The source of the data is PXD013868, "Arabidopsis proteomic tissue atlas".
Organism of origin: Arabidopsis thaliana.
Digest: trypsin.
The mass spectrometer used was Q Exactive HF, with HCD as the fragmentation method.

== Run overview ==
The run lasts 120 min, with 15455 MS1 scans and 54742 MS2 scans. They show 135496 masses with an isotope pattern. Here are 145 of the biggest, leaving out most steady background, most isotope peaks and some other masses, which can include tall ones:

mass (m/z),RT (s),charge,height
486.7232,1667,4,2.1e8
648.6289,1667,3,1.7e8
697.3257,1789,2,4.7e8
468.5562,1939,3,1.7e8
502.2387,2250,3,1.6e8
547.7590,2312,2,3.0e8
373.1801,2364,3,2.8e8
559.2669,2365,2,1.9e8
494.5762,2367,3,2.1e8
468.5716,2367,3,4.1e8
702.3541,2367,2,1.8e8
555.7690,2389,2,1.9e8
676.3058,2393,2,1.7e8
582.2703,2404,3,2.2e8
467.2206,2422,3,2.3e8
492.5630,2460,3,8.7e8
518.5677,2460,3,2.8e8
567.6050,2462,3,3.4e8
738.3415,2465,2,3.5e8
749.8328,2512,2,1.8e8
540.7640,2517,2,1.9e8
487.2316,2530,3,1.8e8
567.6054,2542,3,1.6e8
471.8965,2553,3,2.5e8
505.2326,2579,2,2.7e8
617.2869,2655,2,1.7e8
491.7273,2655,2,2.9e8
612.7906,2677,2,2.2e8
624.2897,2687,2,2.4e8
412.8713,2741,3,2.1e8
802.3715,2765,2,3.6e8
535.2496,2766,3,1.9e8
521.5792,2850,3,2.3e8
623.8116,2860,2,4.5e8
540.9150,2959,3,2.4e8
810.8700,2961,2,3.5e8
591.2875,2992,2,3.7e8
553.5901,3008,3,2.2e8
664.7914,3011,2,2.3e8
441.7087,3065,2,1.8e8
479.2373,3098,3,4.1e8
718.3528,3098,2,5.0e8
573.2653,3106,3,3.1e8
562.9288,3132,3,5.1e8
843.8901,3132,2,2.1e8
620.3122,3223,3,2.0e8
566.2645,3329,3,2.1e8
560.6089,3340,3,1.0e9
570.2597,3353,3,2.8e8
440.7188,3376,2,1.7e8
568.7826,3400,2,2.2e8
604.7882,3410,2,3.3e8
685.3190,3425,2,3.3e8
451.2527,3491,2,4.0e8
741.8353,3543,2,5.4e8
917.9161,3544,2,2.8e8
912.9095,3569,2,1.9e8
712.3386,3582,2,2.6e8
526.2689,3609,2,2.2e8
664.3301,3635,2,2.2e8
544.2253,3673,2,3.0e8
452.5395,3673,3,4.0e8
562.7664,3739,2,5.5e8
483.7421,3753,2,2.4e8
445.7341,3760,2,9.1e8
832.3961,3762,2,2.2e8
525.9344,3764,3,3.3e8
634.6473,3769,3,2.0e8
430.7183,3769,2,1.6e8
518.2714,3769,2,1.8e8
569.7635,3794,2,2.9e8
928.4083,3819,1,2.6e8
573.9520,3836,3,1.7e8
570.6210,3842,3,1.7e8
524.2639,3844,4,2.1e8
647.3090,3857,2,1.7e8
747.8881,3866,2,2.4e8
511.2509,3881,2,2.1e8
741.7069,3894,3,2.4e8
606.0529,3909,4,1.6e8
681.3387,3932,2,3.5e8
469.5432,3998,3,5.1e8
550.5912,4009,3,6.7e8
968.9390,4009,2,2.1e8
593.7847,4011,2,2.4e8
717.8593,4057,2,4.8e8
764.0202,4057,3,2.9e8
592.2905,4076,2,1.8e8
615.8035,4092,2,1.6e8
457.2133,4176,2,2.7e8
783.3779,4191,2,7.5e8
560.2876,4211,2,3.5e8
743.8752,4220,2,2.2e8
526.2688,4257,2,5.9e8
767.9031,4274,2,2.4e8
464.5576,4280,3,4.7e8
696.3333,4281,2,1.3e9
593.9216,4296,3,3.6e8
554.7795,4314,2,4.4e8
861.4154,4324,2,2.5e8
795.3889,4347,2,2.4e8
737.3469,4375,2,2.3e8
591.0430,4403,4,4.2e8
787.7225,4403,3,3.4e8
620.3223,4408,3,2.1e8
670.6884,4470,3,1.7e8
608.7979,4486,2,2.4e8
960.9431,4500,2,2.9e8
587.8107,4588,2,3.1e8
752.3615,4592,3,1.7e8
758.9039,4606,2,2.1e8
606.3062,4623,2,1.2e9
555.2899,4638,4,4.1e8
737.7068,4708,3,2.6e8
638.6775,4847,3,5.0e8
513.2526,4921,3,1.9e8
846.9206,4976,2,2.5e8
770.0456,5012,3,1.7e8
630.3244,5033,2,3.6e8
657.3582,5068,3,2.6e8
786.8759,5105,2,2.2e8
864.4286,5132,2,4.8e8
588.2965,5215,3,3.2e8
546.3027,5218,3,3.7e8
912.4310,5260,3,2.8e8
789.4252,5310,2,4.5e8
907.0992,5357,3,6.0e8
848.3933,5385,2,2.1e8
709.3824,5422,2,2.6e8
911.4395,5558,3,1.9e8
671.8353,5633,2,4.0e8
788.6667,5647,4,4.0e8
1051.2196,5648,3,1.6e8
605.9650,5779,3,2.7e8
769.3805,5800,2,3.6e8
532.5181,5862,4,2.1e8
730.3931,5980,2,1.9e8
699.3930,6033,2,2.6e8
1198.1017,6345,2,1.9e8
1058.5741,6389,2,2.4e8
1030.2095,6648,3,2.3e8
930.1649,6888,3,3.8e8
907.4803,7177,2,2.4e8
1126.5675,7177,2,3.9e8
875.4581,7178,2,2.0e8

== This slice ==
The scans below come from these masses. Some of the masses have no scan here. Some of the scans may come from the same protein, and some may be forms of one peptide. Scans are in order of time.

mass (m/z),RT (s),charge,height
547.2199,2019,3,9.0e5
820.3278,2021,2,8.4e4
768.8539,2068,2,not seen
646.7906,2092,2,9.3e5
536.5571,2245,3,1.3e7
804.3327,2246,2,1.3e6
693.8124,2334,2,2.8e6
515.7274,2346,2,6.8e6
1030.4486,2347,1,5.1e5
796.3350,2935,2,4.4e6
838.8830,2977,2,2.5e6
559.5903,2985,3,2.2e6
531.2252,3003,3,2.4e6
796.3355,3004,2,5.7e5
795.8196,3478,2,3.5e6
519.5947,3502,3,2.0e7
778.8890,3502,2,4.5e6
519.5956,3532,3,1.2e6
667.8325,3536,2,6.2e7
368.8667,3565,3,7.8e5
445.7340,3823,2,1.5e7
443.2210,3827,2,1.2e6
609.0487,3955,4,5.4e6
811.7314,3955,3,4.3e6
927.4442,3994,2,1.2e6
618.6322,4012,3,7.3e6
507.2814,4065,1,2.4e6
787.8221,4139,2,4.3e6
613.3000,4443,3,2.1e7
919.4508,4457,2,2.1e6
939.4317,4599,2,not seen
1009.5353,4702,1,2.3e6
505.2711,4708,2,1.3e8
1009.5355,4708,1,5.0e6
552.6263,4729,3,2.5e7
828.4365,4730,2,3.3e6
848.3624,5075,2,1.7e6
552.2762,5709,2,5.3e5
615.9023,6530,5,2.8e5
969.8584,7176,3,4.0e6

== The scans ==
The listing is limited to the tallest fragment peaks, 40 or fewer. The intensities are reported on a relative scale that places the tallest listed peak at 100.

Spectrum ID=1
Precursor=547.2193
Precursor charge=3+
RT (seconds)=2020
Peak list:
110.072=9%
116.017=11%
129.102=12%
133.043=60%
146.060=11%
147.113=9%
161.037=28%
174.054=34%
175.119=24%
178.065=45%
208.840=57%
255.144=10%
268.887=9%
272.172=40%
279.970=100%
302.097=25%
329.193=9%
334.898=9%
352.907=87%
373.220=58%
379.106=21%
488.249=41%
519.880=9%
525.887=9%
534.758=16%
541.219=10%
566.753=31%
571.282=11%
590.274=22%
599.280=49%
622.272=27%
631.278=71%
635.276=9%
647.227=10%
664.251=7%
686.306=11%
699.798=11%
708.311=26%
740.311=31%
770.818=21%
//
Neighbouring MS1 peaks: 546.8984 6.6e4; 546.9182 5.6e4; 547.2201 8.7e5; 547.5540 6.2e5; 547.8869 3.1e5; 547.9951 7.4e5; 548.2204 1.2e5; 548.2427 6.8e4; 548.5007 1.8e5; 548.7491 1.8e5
Candidate peptides:
1. C(+57.02)W(+31.99)ERPEDM(+15.99)DTPR - good
Assignments: 631.278 is y10++; 133.043 is a1+; 373.220 is y3+; 599.280 is y10-CH4SO++; 488.249 is y4+; 272.172 is y2+; 740.311 is y11++; 566.753 is y9++; 622.272 is y10-H2O++; 708.311 is y11-CH4SO++; 175.119 is y1+; 379.106 is b2+; 534.758 is y9-CH4SO++; 686.306 is y6-CH4SO+; 571.282 is y5-CH4SO+; 647.227 is b4-NH3+; 255.144 is y2-NH3+; 541.219 is parent-H2O+++; 635.276 is y5+; 525.887 is parent-CH4SO+++; 664.251 is b4+

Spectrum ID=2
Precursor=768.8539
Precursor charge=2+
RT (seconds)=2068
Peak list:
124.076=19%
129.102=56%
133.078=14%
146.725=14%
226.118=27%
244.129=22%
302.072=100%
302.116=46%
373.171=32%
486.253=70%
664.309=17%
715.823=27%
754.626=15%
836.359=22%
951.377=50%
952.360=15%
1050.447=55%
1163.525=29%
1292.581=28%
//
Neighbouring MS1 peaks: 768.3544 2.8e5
Candidate peptides: unknown

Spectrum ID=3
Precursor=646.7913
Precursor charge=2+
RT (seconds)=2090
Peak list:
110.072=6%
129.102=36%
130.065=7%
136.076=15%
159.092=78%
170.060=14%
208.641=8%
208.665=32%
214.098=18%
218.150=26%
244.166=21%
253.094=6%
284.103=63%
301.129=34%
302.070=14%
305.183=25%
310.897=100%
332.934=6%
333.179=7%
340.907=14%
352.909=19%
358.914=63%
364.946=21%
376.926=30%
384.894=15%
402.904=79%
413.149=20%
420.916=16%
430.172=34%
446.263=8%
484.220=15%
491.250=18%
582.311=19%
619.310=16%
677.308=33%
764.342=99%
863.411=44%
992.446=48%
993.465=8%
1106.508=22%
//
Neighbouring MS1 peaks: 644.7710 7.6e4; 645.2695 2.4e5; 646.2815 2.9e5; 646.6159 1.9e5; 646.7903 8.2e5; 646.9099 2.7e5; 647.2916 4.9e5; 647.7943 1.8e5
Candidate peptides:
1. WNEVSGEGETGK - firm
Assignments: 764.342 is y8+; 159.092 is immonium W; 284.103 is b2-NH3+; 992.446 is y10+; 863.411 is y9+; 129.102 is y1-H2O+; 301.129 is b2+; 430.172 is b3+; 677.308 is y7+; 305.183 is y3+; 1106.508 is y11+; 413.149 is b3-NH3+; 491.250 is y5+

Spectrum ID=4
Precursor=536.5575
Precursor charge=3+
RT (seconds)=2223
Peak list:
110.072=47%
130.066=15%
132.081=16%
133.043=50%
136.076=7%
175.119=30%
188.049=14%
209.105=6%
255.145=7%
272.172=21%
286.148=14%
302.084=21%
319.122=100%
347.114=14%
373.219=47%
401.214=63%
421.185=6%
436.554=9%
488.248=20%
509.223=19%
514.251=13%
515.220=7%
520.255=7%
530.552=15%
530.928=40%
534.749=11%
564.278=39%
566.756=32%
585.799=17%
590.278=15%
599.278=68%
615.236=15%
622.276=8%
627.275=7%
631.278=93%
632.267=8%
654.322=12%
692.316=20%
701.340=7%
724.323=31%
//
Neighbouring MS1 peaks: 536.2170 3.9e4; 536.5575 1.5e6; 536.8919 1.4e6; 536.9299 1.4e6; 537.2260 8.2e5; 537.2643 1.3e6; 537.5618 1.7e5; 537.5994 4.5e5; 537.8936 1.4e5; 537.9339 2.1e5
Relative to scan 1, the neutral mass is about 31.99 Da lighter. Recurring here: that scan's y1+, y2+, y3+, y4+, y9++ and y10++. Moved by the same mass, divided by the ion's charge: that scan's b2+ to 347.114, b4+ to 632.267, y11++ to 724.323.
Candidate peptides:
1. C(+57.02)WERPEDM(+15.99)DTPR - firm
Assignments: 319.122 is a2+; 631.278 is y10++; 599.278 is y10-CH4SO++; 133.043 is a1+; 373.219 is y3+; 566.756 is y9++; 724.323 is y11++; 175.119 is y1+; 272.172 is y2+; 692.316 is y11-CH4SO++; 488.248 is y4+; 530.552 is parent-H2O+++; 615.236 is b4-NH3+; 347.114 is b2+; 622.276 is y10-H2O++; 632.267 is b4+; 255.145 is y2-NH3+; 421.185 is y10+++

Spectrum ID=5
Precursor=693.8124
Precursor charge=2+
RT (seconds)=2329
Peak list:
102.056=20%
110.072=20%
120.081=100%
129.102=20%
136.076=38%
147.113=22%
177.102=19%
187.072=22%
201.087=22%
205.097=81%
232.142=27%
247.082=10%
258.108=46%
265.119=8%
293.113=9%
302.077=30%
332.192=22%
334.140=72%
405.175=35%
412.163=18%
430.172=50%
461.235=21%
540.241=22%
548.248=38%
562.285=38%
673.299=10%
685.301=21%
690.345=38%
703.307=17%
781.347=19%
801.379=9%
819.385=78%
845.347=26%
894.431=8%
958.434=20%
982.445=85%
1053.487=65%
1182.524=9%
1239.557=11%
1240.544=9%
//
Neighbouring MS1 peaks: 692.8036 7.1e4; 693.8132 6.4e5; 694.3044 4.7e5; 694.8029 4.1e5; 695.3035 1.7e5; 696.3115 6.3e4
Candidate peptides:
1. FGEAYEQTENAK - firm
Assignments: 120.081 is immonium F; 982.445 is y8+; 205.097 is b2+; 819.385 is y7+; 334.140 is b3+; 1053.487 is y9+; 258.108 is internal EQ; 562.285 is y5+; 690.345 is y6+; 136.076 is immonium Y; 405.175 is b4+; 201.087 is internal EA; 187.072 is internal GE; 332.192 is y3+; 147.113 is y1+; 685.301 is parent-NH3++; 461.235 is y4+; 102.056 is immonium E; 129.102 is y1-H2O+; 177.102 is a2+; 1239.557 is y11+; 801.379 is y7-H2O+; 1182.524 is y10+; 293.113 is internal YE; 265.119 is internal YE-CO

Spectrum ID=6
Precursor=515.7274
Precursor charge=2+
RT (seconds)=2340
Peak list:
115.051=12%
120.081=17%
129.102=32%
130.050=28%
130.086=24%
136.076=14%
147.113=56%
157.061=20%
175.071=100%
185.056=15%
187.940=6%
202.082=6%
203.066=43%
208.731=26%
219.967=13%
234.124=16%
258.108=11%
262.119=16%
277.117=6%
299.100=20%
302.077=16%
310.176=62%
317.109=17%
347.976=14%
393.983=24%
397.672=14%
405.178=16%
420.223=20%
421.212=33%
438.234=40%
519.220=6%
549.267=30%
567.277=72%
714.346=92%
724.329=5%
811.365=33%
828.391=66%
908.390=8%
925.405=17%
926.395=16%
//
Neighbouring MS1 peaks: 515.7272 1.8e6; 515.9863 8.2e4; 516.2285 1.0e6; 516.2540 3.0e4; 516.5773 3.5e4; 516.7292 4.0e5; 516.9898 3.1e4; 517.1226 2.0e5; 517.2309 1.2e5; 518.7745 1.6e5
Candidate peptides:
1. DSNFEQYK - firm
Assignments: 175.071 is a2+; 714.346 is y5+; 567.277 is y4+; 828.391 is y6+; 310.176 is y2+; 147.113 is y1+; 203.066 is b2+; 438.234 is y3+; 811.365 is y6-NH3+; 421.212 is y3-NH3+; 129.102 is y1-H2O+; 549.267 is y4-H2O+; 130.086 is y1-NH3+; 420.223 is y3-H2O+; 299.100 is b3-H2O+; 120.081 is immonium F; 317.109 is b3+; 405.178 is internal FEQ; 234.124 is internal NF-CO; 262.119 is internal NF; 185.056 is b2-H2O+; 136.076 is immonium Y; 258.108 is internal EQ; 277.117 is internal FE; 519.220 is internal NFEQ; 202.082 is internal SN

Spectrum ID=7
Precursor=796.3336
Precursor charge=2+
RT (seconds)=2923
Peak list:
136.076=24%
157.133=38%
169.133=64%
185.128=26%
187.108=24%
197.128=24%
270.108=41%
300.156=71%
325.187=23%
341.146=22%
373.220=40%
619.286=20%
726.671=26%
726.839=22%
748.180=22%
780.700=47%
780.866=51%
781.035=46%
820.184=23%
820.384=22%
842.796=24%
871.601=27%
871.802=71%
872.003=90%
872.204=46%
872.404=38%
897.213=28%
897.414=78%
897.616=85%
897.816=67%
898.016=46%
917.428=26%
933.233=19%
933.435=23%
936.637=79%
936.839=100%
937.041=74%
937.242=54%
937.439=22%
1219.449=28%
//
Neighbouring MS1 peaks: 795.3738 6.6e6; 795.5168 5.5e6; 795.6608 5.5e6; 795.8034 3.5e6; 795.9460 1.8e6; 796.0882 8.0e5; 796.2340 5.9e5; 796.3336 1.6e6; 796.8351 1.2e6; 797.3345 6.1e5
Candidate peptides:
1. C(+57.02)WERPEDMDTPR - tentative
Assignments: 373.220 is y3+; 1219.449 is b9+; 619.286 is y5+

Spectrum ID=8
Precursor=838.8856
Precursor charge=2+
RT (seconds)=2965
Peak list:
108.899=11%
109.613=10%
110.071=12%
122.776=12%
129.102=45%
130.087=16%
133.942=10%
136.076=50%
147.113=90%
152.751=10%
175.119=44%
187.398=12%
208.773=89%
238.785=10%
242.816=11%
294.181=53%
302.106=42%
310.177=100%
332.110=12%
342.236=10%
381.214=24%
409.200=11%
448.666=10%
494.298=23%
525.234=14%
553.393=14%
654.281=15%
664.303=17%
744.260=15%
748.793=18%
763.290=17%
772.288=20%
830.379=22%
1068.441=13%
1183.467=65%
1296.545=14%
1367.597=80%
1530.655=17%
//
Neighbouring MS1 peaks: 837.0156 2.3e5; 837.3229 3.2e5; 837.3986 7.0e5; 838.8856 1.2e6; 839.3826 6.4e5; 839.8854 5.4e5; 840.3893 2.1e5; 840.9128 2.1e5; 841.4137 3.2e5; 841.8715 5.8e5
Candidate peptides:
1. RYTENGMSEDLAYK - good
Assignments: 310.177 is y2+; 147.113 is y1+; 1367.597 is b12+; 1183.467 is b10+; 136.076 is immonium Y; 129.102 is y1-H2O+; 381.214 is y3+; 494.298 is y4+; 830.379 is parent-NH3++; 1530.655 is b13+; 664.303 is b5+; 130.087 is y1-NH3+; 1296.545 is b11+; 1068.441 is b9+; 332.110 is internal SED

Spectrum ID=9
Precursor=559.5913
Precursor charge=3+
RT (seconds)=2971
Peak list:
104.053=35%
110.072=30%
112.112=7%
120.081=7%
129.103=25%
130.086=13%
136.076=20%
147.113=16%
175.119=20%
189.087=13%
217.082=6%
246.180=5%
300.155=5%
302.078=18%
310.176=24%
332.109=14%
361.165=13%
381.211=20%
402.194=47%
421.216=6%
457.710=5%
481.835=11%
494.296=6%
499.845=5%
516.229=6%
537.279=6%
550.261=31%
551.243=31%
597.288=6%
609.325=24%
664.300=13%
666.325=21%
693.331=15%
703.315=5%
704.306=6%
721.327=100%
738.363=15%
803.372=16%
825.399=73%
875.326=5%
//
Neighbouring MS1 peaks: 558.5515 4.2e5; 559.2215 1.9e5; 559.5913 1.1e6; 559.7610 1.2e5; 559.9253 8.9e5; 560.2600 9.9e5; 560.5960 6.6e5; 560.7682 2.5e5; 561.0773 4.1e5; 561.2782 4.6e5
Same neutral mass as scan 8, at another charge and at about the same time. The peaks in common include scan 8's b5+, y1+, y2+, y3+ and y4+.
Candidate peptides:
1. RYTENGMSEDLAYK - firm
Assignments: 721.327 is b6+; 825.399 is y7+; 104.053 is immonium M; 550.261 is b4+; 129.103 is y1-H2O+; 310.176 is y2+; 609.325 is y5+; 136.076 is immonium Y; 381.211 is y3+; 147.113 is y1+; 738.363 is y6+; 693.331 is a6+; 332.109 is internal SED; 664.300 is b5+; 189.087 is internal SE-CO; 130.086 is y1-NH3+; 361.165 is b6++; 494.296 is y4+; 421.216 is b3+; 704.306 is b6-NH3+; 217.082 is internal SE; 300.155 is internal DLA; 703.315 is b6-H2O+

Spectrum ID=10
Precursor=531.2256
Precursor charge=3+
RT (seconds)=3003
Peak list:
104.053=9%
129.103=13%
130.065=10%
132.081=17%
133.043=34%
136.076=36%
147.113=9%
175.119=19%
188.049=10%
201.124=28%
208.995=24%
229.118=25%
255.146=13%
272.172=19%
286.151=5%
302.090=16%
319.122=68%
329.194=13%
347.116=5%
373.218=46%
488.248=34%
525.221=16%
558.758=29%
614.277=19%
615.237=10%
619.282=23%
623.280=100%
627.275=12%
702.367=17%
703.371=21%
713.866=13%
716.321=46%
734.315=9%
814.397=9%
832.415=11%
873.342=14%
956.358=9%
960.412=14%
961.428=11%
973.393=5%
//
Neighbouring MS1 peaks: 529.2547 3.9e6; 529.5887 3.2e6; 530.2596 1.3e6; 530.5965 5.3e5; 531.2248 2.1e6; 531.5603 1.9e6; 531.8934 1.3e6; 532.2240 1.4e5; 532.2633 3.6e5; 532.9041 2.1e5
Compared with scan 4, this peptide measures about 16.00 Da lighter. Recurring here: that scan's b2+, y1+, y2+, y3+ and y4+. Moved by the same mass, divided by the ion's charge: scan 4's y9++ to 558.758, y10++ to 623.280, y11++ to 716.321.
Candidate peptides:
1. C(+57.02)WERPEDMDTPR - firm
Assignments: 623.280 is y10++; 319.122 is a2+; 716.321 is y11++; 373.218 is y3+; 133.043 is a1+; 488.248 is y4+; 558.758 is y9++; 619.282 is y5+; 272.172 is y2+; 614.277 is y10-H2O++; 175.119 is y1+; 525.221 is parent-H2O+++; 960.412 is y8+; 255.146 is y2-NH3+; 615.237 is b4-NH3+; 734.315 is y6+; 956.358 is b7-NH3+; 104.053 is immonium M; 347.116 is b2+; 286.151 is internal ER; 973.393 is b7+

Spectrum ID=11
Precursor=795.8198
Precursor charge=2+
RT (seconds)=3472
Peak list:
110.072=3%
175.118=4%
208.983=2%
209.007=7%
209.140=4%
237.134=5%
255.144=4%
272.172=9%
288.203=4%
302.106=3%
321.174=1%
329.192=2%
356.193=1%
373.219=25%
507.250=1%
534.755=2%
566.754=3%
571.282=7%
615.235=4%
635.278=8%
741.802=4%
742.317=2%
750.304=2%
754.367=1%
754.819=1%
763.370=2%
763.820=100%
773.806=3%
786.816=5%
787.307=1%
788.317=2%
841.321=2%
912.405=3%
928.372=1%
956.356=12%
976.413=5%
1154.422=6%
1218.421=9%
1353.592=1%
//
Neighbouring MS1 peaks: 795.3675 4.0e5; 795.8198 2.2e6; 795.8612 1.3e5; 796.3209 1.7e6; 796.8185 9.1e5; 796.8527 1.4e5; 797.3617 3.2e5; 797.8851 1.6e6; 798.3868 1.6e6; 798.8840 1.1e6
Relative to scan 4, this peptide measures about 17.03 Da lighter. The peaks in common include scan 4's y1+, y2+, y3+ and y9++. Shifted by that mass: scan 4's b4+ to 615.235.
Candidate peptides:
1. C(+39.99)WERPEDM(+15.99)DTPR - fair
Assignments: 763.820 is parent-CH4SO++; 373.219 is y3+; 956.356 is b7+; 1218.421 is b9+; 272.172 is y2+; 635.278 is y5+; 571.282 is y5-CH4SO+; 1154.422 is b9-CH4SO+; 786.816 is parent-H2O++; 976.413 is y8+; 175.118 is y1+; 615.235 is b4+; 255.144 is y2-NH3+; 912.405 is y8-CH4SO+; 566.754 is y9++; 750.304 is y6+; 841.321 is b6+; 534.755 is y9-CH4SO++; 787.307 is parent-NH3++; 356.193 is y3-NH3+

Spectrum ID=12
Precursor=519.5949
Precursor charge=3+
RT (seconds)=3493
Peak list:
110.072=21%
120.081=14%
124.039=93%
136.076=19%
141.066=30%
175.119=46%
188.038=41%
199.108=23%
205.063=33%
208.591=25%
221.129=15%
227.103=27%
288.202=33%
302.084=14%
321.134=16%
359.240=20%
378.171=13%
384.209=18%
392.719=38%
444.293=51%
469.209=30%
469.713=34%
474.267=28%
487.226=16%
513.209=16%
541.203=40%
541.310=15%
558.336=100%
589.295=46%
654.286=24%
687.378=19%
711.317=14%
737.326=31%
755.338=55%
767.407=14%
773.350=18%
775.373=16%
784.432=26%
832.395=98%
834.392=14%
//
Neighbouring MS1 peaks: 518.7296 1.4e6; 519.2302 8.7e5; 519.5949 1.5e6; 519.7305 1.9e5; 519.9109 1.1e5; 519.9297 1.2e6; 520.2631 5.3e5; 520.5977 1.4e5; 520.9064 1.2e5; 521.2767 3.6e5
Candidate peptides:
1. EEYHLTPENGVLR - firm
Assignments: 558.336 is y5+; 755.338 is b6-H2O+; 444.293 is y4+; 175.119 is y1+; 541.203 is b4-H2O+; 392.719 is y7++; 288.202 is y2+; 227.103 is internal PE; 784.432 is y7+; 654.286 is b5-H2O+; 199.108 is internal TP; 110.072 is immonium H; 136.076 is immonium Y; 687.378 is y6+; 773.350 is b6+; 384.209 is y7-NH3++; 541.310 is y5-NH3+; 767.407 is y7-NH3+; 378.171 is b6-H2O++
Likely interfering peptide: GM(+15.99)GWDDLAR [z=2] - 205.063 is b2+; 359.240 is y3+; 474.267 is y4+; 589.295 is y5+; 775.373 is y6+; 832.395 is y7+

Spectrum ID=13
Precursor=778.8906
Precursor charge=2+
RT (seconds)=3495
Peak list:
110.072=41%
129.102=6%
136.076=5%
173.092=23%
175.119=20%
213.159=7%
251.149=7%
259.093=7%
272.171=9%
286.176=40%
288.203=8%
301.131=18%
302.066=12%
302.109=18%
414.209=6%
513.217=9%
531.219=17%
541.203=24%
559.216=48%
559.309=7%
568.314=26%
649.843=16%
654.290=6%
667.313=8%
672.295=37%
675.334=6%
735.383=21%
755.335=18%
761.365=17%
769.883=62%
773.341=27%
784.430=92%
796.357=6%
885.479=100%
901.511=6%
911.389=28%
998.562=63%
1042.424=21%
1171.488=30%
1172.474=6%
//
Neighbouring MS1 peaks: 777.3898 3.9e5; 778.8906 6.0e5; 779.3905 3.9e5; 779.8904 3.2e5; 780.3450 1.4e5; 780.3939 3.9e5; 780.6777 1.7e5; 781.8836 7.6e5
The same neutral mass as scan 12, in a different charge state and at about the same time. Recurring here: scan 12's b6+, y1+, y2+ and y7+.
Candidate peptides:
1. EEYHLTPENGVLR - firm
Assignments: 885.479 is y8+; 784.430 is y7+; 998.562 is y9+; 769.883 is parent-H2O++; 559.216 is b4+; 110.072 is immonium H; 672.295 is b5+; 773.341 is b6+; 568.314 is y10++; 541.203 is b4-H2O+; 175.119 is y1+; 301.131 is internal YH; 755.335 is b6-H2O+; 531.219 is a4+; 649.843 is y11++; 288.203 is y2+; 213.159 is internal VL; 251.149 is internal HL; 259.093 is b2+; 559.309 is y10-H2O++; 654.290 is b5-H2O+; 136.076 is immonium Y

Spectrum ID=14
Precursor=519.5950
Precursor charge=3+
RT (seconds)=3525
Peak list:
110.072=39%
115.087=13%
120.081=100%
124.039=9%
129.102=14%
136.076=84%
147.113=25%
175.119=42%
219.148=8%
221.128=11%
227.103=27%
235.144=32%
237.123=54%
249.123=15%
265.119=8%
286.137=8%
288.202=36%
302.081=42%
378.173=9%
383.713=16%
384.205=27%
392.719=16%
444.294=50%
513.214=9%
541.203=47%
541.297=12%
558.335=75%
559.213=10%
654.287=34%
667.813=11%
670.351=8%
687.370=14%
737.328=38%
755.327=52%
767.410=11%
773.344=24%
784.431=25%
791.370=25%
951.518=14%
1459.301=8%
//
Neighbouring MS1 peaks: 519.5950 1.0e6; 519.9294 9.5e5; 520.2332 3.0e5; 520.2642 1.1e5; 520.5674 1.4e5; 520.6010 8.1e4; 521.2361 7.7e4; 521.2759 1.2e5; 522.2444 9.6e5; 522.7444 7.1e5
Same precursor as scan 12. The peaks in common include that scan's b6+, y1+, y2+, y4+, y5+, y7+ and y7++.
Candidate peptides:
1. EEYHLTPENGVLR - firm
Assignments: 136.076 is immonium Y; 558.335 is y5+; 755.327 is b6-H2O+; 444.294 is y4+; 541.203 is b4-H2O+; 175.119 is y1+; 110.072 is immonium H; 288.202 is y2+; 654.287 is b5-H2O+; 227.103 is internal PE; 384.205 is y7-NH3++; 784.431 is y7+; 773.344 is b6+; 383.713 is y7-H2O++; 392.719 is y7++; 767.410 is y7-NH3+; 559.213 is b4+; 378.173 is b6-H2O++; 670.351 is y6-NH3+

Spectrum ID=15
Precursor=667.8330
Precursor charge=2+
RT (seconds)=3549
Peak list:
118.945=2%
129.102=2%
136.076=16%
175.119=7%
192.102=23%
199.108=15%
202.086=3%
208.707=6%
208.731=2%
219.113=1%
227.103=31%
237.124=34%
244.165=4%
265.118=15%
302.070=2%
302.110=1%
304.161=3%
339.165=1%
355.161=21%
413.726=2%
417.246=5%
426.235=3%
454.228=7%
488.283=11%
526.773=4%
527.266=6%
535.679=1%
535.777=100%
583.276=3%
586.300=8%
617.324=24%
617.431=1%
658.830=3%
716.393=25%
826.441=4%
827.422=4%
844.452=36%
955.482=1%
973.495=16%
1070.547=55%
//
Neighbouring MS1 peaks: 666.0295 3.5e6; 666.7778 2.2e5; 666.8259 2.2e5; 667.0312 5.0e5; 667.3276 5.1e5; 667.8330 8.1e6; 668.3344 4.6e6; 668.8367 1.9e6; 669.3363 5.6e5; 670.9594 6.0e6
Candidate peptides:
1. YTPEQVEALER - firm
Assignments: 535.777 is y9++; 1070.547 is y9+; 844.452 is y7+; 237.124 is a2+; 227.103 is internal PE; 716.393 is y6+; 617.324 is y5+; 355.161 is internal PEQ; 136.076 is immonium Y; 973.495 is y8+; 265.118 is b2+; 199.108 is internal TP; 488.283 is y4+; 586.300 is y10++; 175.119 is y1+; 454.228 is internal PEQV; 527.266 is y9-NH3++; 417.246 is y3+; 526.773 is y9-H2O++; 826.441 is y7-H2O+; 827.422 is y7-NH3+; 304.161 is y2+; 658.830 is parent-H2O++; 583.276 is internal PEQVE; 413.726 is y7-H2O++; 955.482 is y8-H2O+

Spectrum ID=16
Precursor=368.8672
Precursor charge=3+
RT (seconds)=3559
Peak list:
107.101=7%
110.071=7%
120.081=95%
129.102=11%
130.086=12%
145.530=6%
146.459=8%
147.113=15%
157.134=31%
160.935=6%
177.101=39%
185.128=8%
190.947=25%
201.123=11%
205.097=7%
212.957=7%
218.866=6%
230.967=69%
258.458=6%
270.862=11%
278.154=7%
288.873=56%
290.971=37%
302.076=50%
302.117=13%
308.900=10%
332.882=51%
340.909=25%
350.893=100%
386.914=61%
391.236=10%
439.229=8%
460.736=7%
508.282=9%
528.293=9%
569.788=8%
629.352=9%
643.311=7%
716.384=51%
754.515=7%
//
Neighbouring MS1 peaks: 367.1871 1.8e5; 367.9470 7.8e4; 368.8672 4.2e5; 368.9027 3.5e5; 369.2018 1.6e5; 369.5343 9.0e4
Candidate peptides:
1. IAGFSTHLMK - firm
Assignments: 120.081 is immonium F; 716.384 is y6+; 157.134 is a2+; 147.113 is y1+; 130.086 is y1-NH3+; 129.102 is y1-H2O+; 391.236 is y3+; 528.293 is y4+; 629.352 is y5+; 185.128 is b2+; 439.229 is internal STHL; 460.736 is y8++; 110.071 is immonium H; 278.154 is y2+

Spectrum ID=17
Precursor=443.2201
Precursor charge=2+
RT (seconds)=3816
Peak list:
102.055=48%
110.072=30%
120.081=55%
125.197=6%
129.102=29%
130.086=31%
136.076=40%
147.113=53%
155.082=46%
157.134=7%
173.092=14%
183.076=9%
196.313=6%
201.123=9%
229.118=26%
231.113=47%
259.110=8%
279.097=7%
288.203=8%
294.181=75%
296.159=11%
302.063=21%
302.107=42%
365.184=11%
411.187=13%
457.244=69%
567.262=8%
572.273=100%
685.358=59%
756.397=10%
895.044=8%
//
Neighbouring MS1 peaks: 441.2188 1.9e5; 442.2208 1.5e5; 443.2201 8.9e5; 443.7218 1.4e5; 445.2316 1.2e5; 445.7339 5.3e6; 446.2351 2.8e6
Candidate peptides:
1. EALDYFK - firm
Assignments: 572.273 is y4+; 294.181 is y2+; 457.244 is y3+; 685.358 is y5+; 120.081 is immonium F; 147.113 is y1+; 102.055 is a1+; 136.076 is immonium Y; 130.086 is y1-NH3+; 129.102 is y1-H2O+; 229.118 is internal LD; 173.092 is a2+; 411.187 is b4-H2O+; 296.159 is b3-H2O+; 756.397 is y6+; 183.076 is b2-H2O+; 201.123 is internal LD-CO; 279.097 is internal DY

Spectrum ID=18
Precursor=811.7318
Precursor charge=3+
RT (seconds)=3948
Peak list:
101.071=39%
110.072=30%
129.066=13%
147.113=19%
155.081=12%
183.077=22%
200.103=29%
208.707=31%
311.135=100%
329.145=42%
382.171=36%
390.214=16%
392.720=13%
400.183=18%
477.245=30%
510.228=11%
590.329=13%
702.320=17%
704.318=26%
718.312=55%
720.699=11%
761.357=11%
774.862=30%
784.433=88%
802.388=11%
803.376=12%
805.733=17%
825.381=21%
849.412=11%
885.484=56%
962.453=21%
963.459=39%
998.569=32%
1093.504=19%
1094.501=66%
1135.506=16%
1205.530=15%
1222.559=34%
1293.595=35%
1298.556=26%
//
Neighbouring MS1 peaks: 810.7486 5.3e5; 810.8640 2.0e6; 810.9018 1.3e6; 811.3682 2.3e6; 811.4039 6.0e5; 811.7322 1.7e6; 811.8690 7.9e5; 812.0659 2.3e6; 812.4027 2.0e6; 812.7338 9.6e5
Compared with scan 13, this peptide measures about 876.41 Da heavier. Recurring here: scan 13's y7+, y8+ and y9+. Moved by the same mass: scan 13's b2+ to 1135.506 (b10+ here).
Candidate peptides:
1. ASDGYLNREEYHLTPENGVLR - good
Assignments: 784.433 is y7+; 885.484 is y8+; 718.312 is b12++; 998.569 is y9+; 774.862 is b13++; 110.072 is immonium H; 1298.556 is b11+; 825.381 is b14++; 805.733 is parent-H2O+++; 1135.506 is b10+; 392.720 is y7++; 720.699 is y18+++
Likely interfering peptide: EAQAQMNEELSGWK [z=2] - 147.113 is y1+; 329.145 is b3+; 390.214 is y3+; 400.183 is b4+; 477.245 is y4+; 590.329 is y5+; 1093.504 is y9+

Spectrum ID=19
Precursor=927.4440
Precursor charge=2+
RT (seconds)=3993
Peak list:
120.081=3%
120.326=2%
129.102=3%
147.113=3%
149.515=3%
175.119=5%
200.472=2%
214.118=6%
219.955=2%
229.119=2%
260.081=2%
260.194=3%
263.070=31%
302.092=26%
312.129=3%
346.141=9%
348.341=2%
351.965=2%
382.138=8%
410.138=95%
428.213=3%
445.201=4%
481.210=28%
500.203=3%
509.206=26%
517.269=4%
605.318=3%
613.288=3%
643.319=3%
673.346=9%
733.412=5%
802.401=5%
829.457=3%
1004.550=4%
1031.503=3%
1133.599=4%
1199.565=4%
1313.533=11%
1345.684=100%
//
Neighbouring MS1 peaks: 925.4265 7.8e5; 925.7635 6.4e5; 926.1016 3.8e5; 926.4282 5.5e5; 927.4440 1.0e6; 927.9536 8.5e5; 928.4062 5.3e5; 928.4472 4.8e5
Candidate peptides:
1. M(+15.99)DFVPDESAIKTDEIK - firm
Assignments: 1345.684 is y12+; 410.138 is b3+; 263.070 is b2+; 481.210 is a4+; 509.206 is b4+; 346.141 is b3-CH4SO+; 673.346 is y12++; 382.138 is a3+; 733.412 is y6+; 1133.599 is y10+; 1004.550 is y9+; 260.194 is y2+; 147.113 is y1+; 120.081 is immonium F; 613.288 is internal PDESAI; 129.102 is y1-H2O+; 829.457 is y7-NH3+; 605.318 is y5+

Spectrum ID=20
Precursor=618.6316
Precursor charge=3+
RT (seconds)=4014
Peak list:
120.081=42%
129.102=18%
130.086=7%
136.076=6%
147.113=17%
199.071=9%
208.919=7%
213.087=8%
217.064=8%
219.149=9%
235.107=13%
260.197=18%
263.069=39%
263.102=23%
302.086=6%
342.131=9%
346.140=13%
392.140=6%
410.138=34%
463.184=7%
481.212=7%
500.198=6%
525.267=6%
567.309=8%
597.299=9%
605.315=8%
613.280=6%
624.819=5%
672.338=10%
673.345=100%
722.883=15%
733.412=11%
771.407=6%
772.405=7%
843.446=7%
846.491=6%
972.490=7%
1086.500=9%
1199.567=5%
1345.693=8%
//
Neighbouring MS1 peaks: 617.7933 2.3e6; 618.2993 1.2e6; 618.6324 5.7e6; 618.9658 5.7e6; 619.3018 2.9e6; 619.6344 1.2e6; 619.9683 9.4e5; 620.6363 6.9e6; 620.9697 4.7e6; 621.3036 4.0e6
Same neutral mass as scan 19, in a different charge state and at about the same time. The peaks in common include scan 19's b2+, b3+, y1+, y2+, y5+, y6+, y12+ and y12++.
Candidate peptides:
1. M(+15.99)DFVPDESAIKTDEIK - firm
Assignments: 673.345 is y12++; 120.081 is immonium F; 263.069 is b2+; 410.138 is b3+; 129.102 is y1-H2O+; 260.197 is y2+; 147.113 is y1+; 722.883 is y13++; 346.140 is b3-CH4SO+; 733.412 is y6+; 199.071 is b2-CH4SO+; 342.131 is internal PDE; 597.299 is parent-CH4SO+++; 605.315 is y5+; 1345.693 is y12+; 213.087 is internal PD; 567.309 is y10++; 130.086 is y1-NH3+; 500.198 is internal PDESA; 613.280 is internal PDESAI; 846.491 is y7+; 624.819 is y11++
Likely interfering peptide: FDEAVFSYQK [z=2] - 263.102 is b2+; 463.184 is b4+; 525.267 is y4+; 672.338 is y5+; 771.407 is y6+

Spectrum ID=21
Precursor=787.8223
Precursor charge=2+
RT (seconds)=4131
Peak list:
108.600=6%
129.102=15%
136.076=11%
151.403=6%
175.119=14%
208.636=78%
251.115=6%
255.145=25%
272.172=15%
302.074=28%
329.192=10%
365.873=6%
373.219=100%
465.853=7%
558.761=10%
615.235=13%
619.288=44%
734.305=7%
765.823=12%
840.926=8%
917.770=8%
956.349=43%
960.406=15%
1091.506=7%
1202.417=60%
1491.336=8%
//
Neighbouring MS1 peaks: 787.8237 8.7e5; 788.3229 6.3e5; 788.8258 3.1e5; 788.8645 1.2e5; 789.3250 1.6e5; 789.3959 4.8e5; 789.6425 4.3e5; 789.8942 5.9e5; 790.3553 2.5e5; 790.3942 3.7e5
Relative to scan 10, the neutral mass is about 17.02 Da lighter. Shared peaks include that scan's y1+, y2+, y3+, y5+, y6+, y8+ and y9++. Shifted by that mass: that scan's b7+ to 956.349.
Candidate peptides:
1. C(+39.99)WERPEDMDTPR - fair
Assignments: 373.219 is y3+; 1202.417 is b9+; 619.288 is y5+; 956.349 is b7+; 255.145 is y2-NH3+; 960.406 is y8+; 272.172 is y2+; 175.119 is y1+; 615.235 is b4+; 558.761 is y9++; 734.305 is y6+

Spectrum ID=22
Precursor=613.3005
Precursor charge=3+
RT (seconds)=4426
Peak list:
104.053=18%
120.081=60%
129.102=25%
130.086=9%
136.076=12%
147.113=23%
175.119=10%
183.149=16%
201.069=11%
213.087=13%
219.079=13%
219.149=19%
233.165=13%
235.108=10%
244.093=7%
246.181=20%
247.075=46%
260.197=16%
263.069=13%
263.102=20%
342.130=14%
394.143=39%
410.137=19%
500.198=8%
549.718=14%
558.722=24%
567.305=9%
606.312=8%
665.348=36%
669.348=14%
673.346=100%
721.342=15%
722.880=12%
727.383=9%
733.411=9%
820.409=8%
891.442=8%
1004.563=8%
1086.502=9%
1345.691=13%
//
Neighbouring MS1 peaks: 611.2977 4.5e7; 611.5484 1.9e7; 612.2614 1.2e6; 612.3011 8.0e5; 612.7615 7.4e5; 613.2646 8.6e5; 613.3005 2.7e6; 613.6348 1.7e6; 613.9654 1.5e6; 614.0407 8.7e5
Compared with scan 20, this peptide measures about 15.99 Da lighter. Recurring here: that scan's y1+, y2+, y6+, y10++, y12+, y12++ and y13++. Moved by the same mass: scan 20's b2+ to 247.075, b3+ to 394.143.
Candidate peptides:
1. MDFVPDESAIKTDEIK - firm
Assignments: 673.346 is y12++; 120.081 is immonium F; 247.075 is b2+; 394.143 is b3+; 129.102 is y1-H2O+; 147.113 is y1+; 263.102 is internal DF; 104.053 is immonium M; 260.197 is y2+; 342.130 is internal PDE; 1345.691 is y12+; 219.079 is a2+; 213.087 is internal PD; 722.880 is y13++; 235.108 is internal DF-CO; 567.305 is y10++; 130.086 is y1-NH3+; 733.411 is y6+; 500.198 is internal PDESA; 1004.563 is y9+

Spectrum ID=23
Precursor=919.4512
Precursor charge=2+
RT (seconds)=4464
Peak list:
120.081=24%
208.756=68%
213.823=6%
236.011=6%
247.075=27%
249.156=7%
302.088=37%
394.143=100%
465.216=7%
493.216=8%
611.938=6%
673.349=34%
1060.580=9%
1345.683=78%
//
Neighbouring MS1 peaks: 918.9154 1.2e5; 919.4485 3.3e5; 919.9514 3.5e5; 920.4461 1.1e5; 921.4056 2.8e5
The same neutral mass as scan 22, at another charge. Shared peaks include that scan's b2+, b3+, y12+ and y12++.
Candidate peptides:
1. MDFVPDESAIKTDEIK - tentative
Assignments: 394.143 is b3+; 1345.683 is y12+; 673.349 is y12++; 247.075 is b2+; 120.081 is immonium F; 493.216 is b4+; 465.216 is a4+

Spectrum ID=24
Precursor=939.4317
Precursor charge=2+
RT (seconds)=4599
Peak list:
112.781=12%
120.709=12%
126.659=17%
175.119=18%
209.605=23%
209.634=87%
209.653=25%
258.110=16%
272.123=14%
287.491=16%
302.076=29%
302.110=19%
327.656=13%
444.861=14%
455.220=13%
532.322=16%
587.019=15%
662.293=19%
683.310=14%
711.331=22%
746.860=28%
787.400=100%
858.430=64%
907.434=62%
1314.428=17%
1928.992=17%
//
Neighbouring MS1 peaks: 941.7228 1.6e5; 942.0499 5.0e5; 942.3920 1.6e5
Candidate peptides: not identified

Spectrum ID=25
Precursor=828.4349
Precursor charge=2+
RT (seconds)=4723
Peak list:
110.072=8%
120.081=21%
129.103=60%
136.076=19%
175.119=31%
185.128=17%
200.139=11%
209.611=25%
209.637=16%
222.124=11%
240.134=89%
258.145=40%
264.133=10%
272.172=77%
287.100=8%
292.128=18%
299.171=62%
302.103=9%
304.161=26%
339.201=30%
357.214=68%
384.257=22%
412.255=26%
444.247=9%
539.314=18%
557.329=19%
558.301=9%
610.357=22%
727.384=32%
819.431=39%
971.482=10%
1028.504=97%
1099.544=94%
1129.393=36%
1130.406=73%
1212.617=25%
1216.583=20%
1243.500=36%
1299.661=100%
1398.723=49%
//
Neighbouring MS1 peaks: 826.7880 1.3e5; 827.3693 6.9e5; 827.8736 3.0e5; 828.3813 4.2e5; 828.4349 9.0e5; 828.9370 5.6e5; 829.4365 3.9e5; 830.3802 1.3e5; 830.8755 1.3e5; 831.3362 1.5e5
Candidate peptides:
1. EKVSLAGYEEYIVR - firm
Assignments: 1299.661 is y11+; 1028.504 is y8+; 1099.544 is y9+; 240.134 is b2-H2O+; 357.214 is b3+; 1398.723 is y12+; 258.145 is b2+; 819.431 is parent-H2O++; 175.119 is y1+; 339.201 is b3-H2O+; 1212.617 is y10+; 610.357 is b6-H2O+; 136.076 is immonium Y; 557.329 is b5+; 539.314 is b5-H2O+; 292.128 is internal AGY; 185.128 is internal LA; 971.482 is y7+; 444.247 is b4+

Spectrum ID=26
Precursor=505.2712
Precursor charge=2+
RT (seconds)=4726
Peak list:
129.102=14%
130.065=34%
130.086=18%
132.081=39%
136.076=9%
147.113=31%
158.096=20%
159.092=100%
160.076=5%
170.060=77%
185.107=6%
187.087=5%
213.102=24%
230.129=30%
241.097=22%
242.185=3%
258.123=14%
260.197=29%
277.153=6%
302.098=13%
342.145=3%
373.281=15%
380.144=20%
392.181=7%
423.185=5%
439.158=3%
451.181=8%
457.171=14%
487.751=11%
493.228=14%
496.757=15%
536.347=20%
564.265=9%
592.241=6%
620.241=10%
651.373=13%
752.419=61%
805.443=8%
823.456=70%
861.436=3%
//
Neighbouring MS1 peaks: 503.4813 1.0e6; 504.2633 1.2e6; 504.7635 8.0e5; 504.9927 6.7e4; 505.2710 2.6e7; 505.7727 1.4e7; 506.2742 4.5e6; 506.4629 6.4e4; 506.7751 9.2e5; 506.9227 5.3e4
Candidate peptides:
1. WATDYLLK - good
2. WATDYLIK - speculative
The I/L forms fit the peaks equally well.
Assignments (first sequence): 159.092 is immonium W; 823.456 is y7+; 752.419 is y6+; 147.113 is y1+; 230.129 is a2+; 260.197 is y2+; 536.347 is y4+; 380.144 is internal TDY; 130.086 is y1-NH3+; 373.281 is y3+; 496.757 is parent-NH3++; 129.102 is y1-H2O+; 258.123 is b2+; 493.228 is internal TDYL; 651.373 is y5+; 136.076 is immonium Y; 805.443 is y7-H2O+; 451.181 is internal ATDY; 392.181 is internal DYL; 277.153 is internal YL; 242.185 is y2-H2O+

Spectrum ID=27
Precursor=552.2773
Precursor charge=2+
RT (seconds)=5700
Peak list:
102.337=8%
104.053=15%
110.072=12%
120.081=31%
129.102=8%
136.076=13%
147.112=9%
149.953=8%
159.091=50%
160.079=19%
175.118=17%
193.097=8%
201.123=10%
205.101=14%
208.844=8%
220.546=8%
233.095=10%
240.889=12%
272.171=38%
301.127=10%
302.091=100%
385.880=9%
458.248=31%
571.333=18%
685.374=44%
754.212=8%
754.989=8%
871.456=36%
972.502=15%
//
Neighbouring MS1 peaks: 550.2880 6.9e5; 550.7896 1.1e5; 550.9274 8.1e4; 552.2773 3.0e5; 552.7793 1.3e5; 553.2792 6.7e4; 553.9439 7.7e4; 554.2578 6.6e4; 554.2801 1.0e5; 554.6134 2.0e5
Candidate peptides:
1. MTWNLWPR - firm
Assignments: 159.091 is immonium W; 685.374 is y5+; 272.171 is y2+; 871.456 is y6+; 458.248 is y3+; 571.333 is y4+; 175.118 is y1+; 972.502 is y7+; 104.053 is immonium M; 205.101 is a2+; 233.095 is b2+; 301.127 is internal WN

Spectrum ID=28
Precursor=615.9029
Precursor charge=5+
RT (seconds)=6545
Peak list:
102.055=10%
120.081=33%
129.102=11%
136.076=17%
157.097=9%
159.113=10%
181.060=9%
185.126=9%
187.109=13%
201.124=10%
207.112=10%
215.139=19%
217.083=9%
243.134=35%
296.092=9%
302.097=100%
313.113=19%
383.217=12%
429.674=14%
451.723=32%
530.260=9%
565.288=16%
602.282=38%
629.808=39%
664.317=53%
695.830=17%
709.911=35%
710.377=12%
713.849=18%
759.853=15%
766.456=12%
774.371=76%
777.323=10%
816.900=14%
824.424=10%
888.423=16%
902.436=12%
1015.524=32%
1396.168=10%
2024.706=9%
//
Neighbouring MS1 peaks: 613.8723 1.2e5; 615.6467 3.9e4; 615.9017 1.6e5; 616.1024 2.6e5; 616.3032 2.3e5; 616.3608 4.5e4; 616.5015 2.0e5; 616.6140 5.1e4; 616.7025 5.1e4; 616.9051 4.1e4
Candidate peptides:
1. KGHSYSEIINESVIESVDSLNPFM(+15.99)HAR - good
Assignments: 774.371 is y6+; 664.317 is b12-H2O++; 629.808 is b11++; 602.282 is y10++; 243.134 is internal EI; 120.081 is immonium F; 1015.524 is b9+; 451.723 is b8++; 215.139 is internal EI-CO; 713.849 is b13-H2O++; 136.076 is immonium Y; 565.288 is b10++; 888.423 is y7+; 759.853 is y13++; 187.109 is internal SV; 383.217 is y3+; 710.377 is y6-CH4SO+; 902.436 is b8+; 201.124 is internal SL; 102.055 is immonium E; 824.424 is y7-CH4SO+; 159.113 is internal SV-CO; 530.260 is y4+; 217.083 is internal SE

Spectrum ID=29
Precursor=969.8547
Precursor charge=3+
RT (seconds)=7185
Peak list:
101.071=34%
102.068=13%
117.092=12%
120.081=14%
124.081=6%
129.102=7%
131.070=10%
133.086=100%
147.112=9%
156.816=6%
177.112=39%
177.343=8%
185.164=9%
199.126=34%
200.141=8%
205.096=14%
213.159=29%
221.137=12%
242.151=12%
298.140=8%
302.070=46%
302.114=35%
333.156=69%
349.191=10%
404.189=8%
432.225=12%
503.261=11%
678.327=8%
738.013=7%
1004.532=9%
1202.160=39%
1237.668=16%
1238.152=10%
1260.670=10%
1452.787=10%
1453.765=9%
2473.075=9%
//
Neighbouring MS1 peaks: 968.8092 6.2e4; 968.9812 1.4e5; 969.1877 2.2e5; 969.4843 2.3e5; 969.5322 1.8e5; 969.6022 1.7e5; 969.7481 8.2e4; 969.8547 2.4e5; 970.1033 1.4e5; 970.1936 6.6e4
Candidate peptides: unassigned

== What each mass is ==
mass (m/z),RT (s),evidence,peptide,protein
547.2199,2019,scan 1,C(+57.02)W(+31.99)ERPEDM(+15.99)DTPR,CEL3 (or a close relative)
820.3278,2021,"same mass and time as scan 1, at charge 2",C(+57.02)W(+31.99)ERPEDM(+15.99)DTPR,CEL3 (or a close relative)
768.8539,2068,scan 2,unlabelled,-
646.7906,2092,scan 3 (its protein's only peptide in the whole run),WNEVSGEGETGK,hypothetical protein (A0A178WIZ2) (rests on one peptide)
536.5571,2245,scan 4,C(+57.02)WERPEDM(+15.99)DTPR,CEL3 (or a close relative)
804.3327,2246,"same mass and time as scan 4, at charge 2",C(+57.02)WERPEDM(+15.99)DTPR,CEL3 (or a close relative)
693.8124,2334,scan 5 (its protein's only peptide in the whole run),FGEAYEQTENAK,ASIL2 (rests on one peptide)
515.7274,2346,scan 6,DSNFEQYK,CEL3
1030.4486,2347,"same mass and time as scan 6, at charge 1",DSNFEQYK,CEL3
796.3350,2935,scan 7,C(+57.02)WERPEDMDTPR (uncertain),"CEL3 (or a close relative), if the peptide is right"
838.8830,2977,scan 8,RYTENGMSEDLAYK,At3g58610
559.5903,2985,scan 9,RYTENGMSEDLAYK,At3g58610
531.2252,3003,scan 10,C(+57.02)WERPEDMDTPR,CEL3 (or a close relative)
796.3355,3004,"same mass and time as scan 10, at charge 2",C(+57.02)WERPEDMDTPR,CEL3 (or a close relative)
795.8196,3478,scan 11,C(+39.99)WERPEDM(+15.99)DTPR (uncertain),"CEL3 (or a close relative), if the peptide is right"
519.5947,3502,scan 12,EEYHLTPENGVLR,At5g07830
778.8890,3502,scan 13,EEYHLTPENGVLR,At5g07830
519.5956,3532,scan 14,EEYHLTPENGVLR,At5g07830
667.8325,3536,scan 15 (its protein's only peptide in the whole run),YTPEQVEALER,ATHB-15 (or a close relative) (rests on one peptide)
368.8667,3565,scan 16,IAGFSTHLMK,RPS17A (or a close relative)
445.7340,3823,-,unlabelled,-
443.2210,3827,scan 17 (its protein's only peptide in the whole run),EALDYFK,At5g40530 (rests on one peptide)
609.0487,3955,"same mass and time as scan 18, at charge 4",ASDGYLNREEYHLTPENGVLR,At5g07830
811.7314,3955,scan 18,ASDGYLNREEYHLTPENGVLR,At5g07830
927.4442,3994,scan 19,M(+15.99)DFVPDESAIKTDEIK,RPS17A (or a close relative)
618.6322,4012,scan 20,M(+15.99)DFVPDESAIKTDEIK,RPS17A (or a close relative)
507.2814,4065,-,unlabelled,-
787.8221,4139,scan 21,C(+39.99)WERPEDMDTPR (uncertain),"CEL3 (or a close relative), if the peptide is right"
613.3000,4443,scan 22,MDFVPDESAIKTDEIK,RPS17A (or a close relative)
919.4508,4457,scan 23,MDFVPDESAIKTDEIK (uncertain),"RPS17A (or a close relative), if the peptide is right"
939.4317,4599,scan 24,unlabelled,-
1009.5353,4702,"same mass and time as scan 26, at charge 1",WATDYLLK,CEL3 (or a close relative)
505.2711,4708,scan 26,WATDYLLK,CEL3 (or a close relative)
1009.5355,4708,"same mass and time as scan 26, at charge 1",WATDYLLK,CEL3 (or a close relative)
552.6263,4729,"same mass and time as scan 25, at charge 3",EKVSLAGYEEYIVR,At3g58610
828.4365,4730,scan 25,EKVSLAGYEEYIVR,At3g58610
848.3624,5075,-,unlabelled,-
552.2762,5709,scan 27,MTWNLWPR,SEC23F
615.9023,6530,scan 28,KGHSYSEIINESVIESVDSLNPFM(+15.99)HAR,At3g58610
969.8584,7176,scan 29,unlabelled,-

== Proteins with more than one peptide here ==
- Scans 1, 4, 6, 10 and 26: 3 peptides of Endoglucanase 9 (CEL3, Q9C9H5). These scans cover residues 116-123, 145-156 and 290-297 of its 484 residues. 2 of the peptides could also come from a close relative. Scans 7, 11 and 21 may belong here too.
- Scans 8, 9, 25 and 28: 3 peptides of Ketol-acid reductoisomerase, chloroplastic (At3g58610, Q05758). These scans cover residues 90-103, 331-344 and 476-502 of its 591 residues.
- Scans 12, 13, 14 and 18: 2 peptides of Heparanase-like protein 1 (At5g07830, Q9FF10). These scans cover residues 469-489 of its 543 residues.
- Scans 16, 19, 20 and 22: 2 peptides of Small ribosomal subunit protein eS17z (RPS17A, P49205). These scans cover residues 50-59 and 82-97 of its 141 residues. Each could also come from a close relative. Scan 23 may belong here too.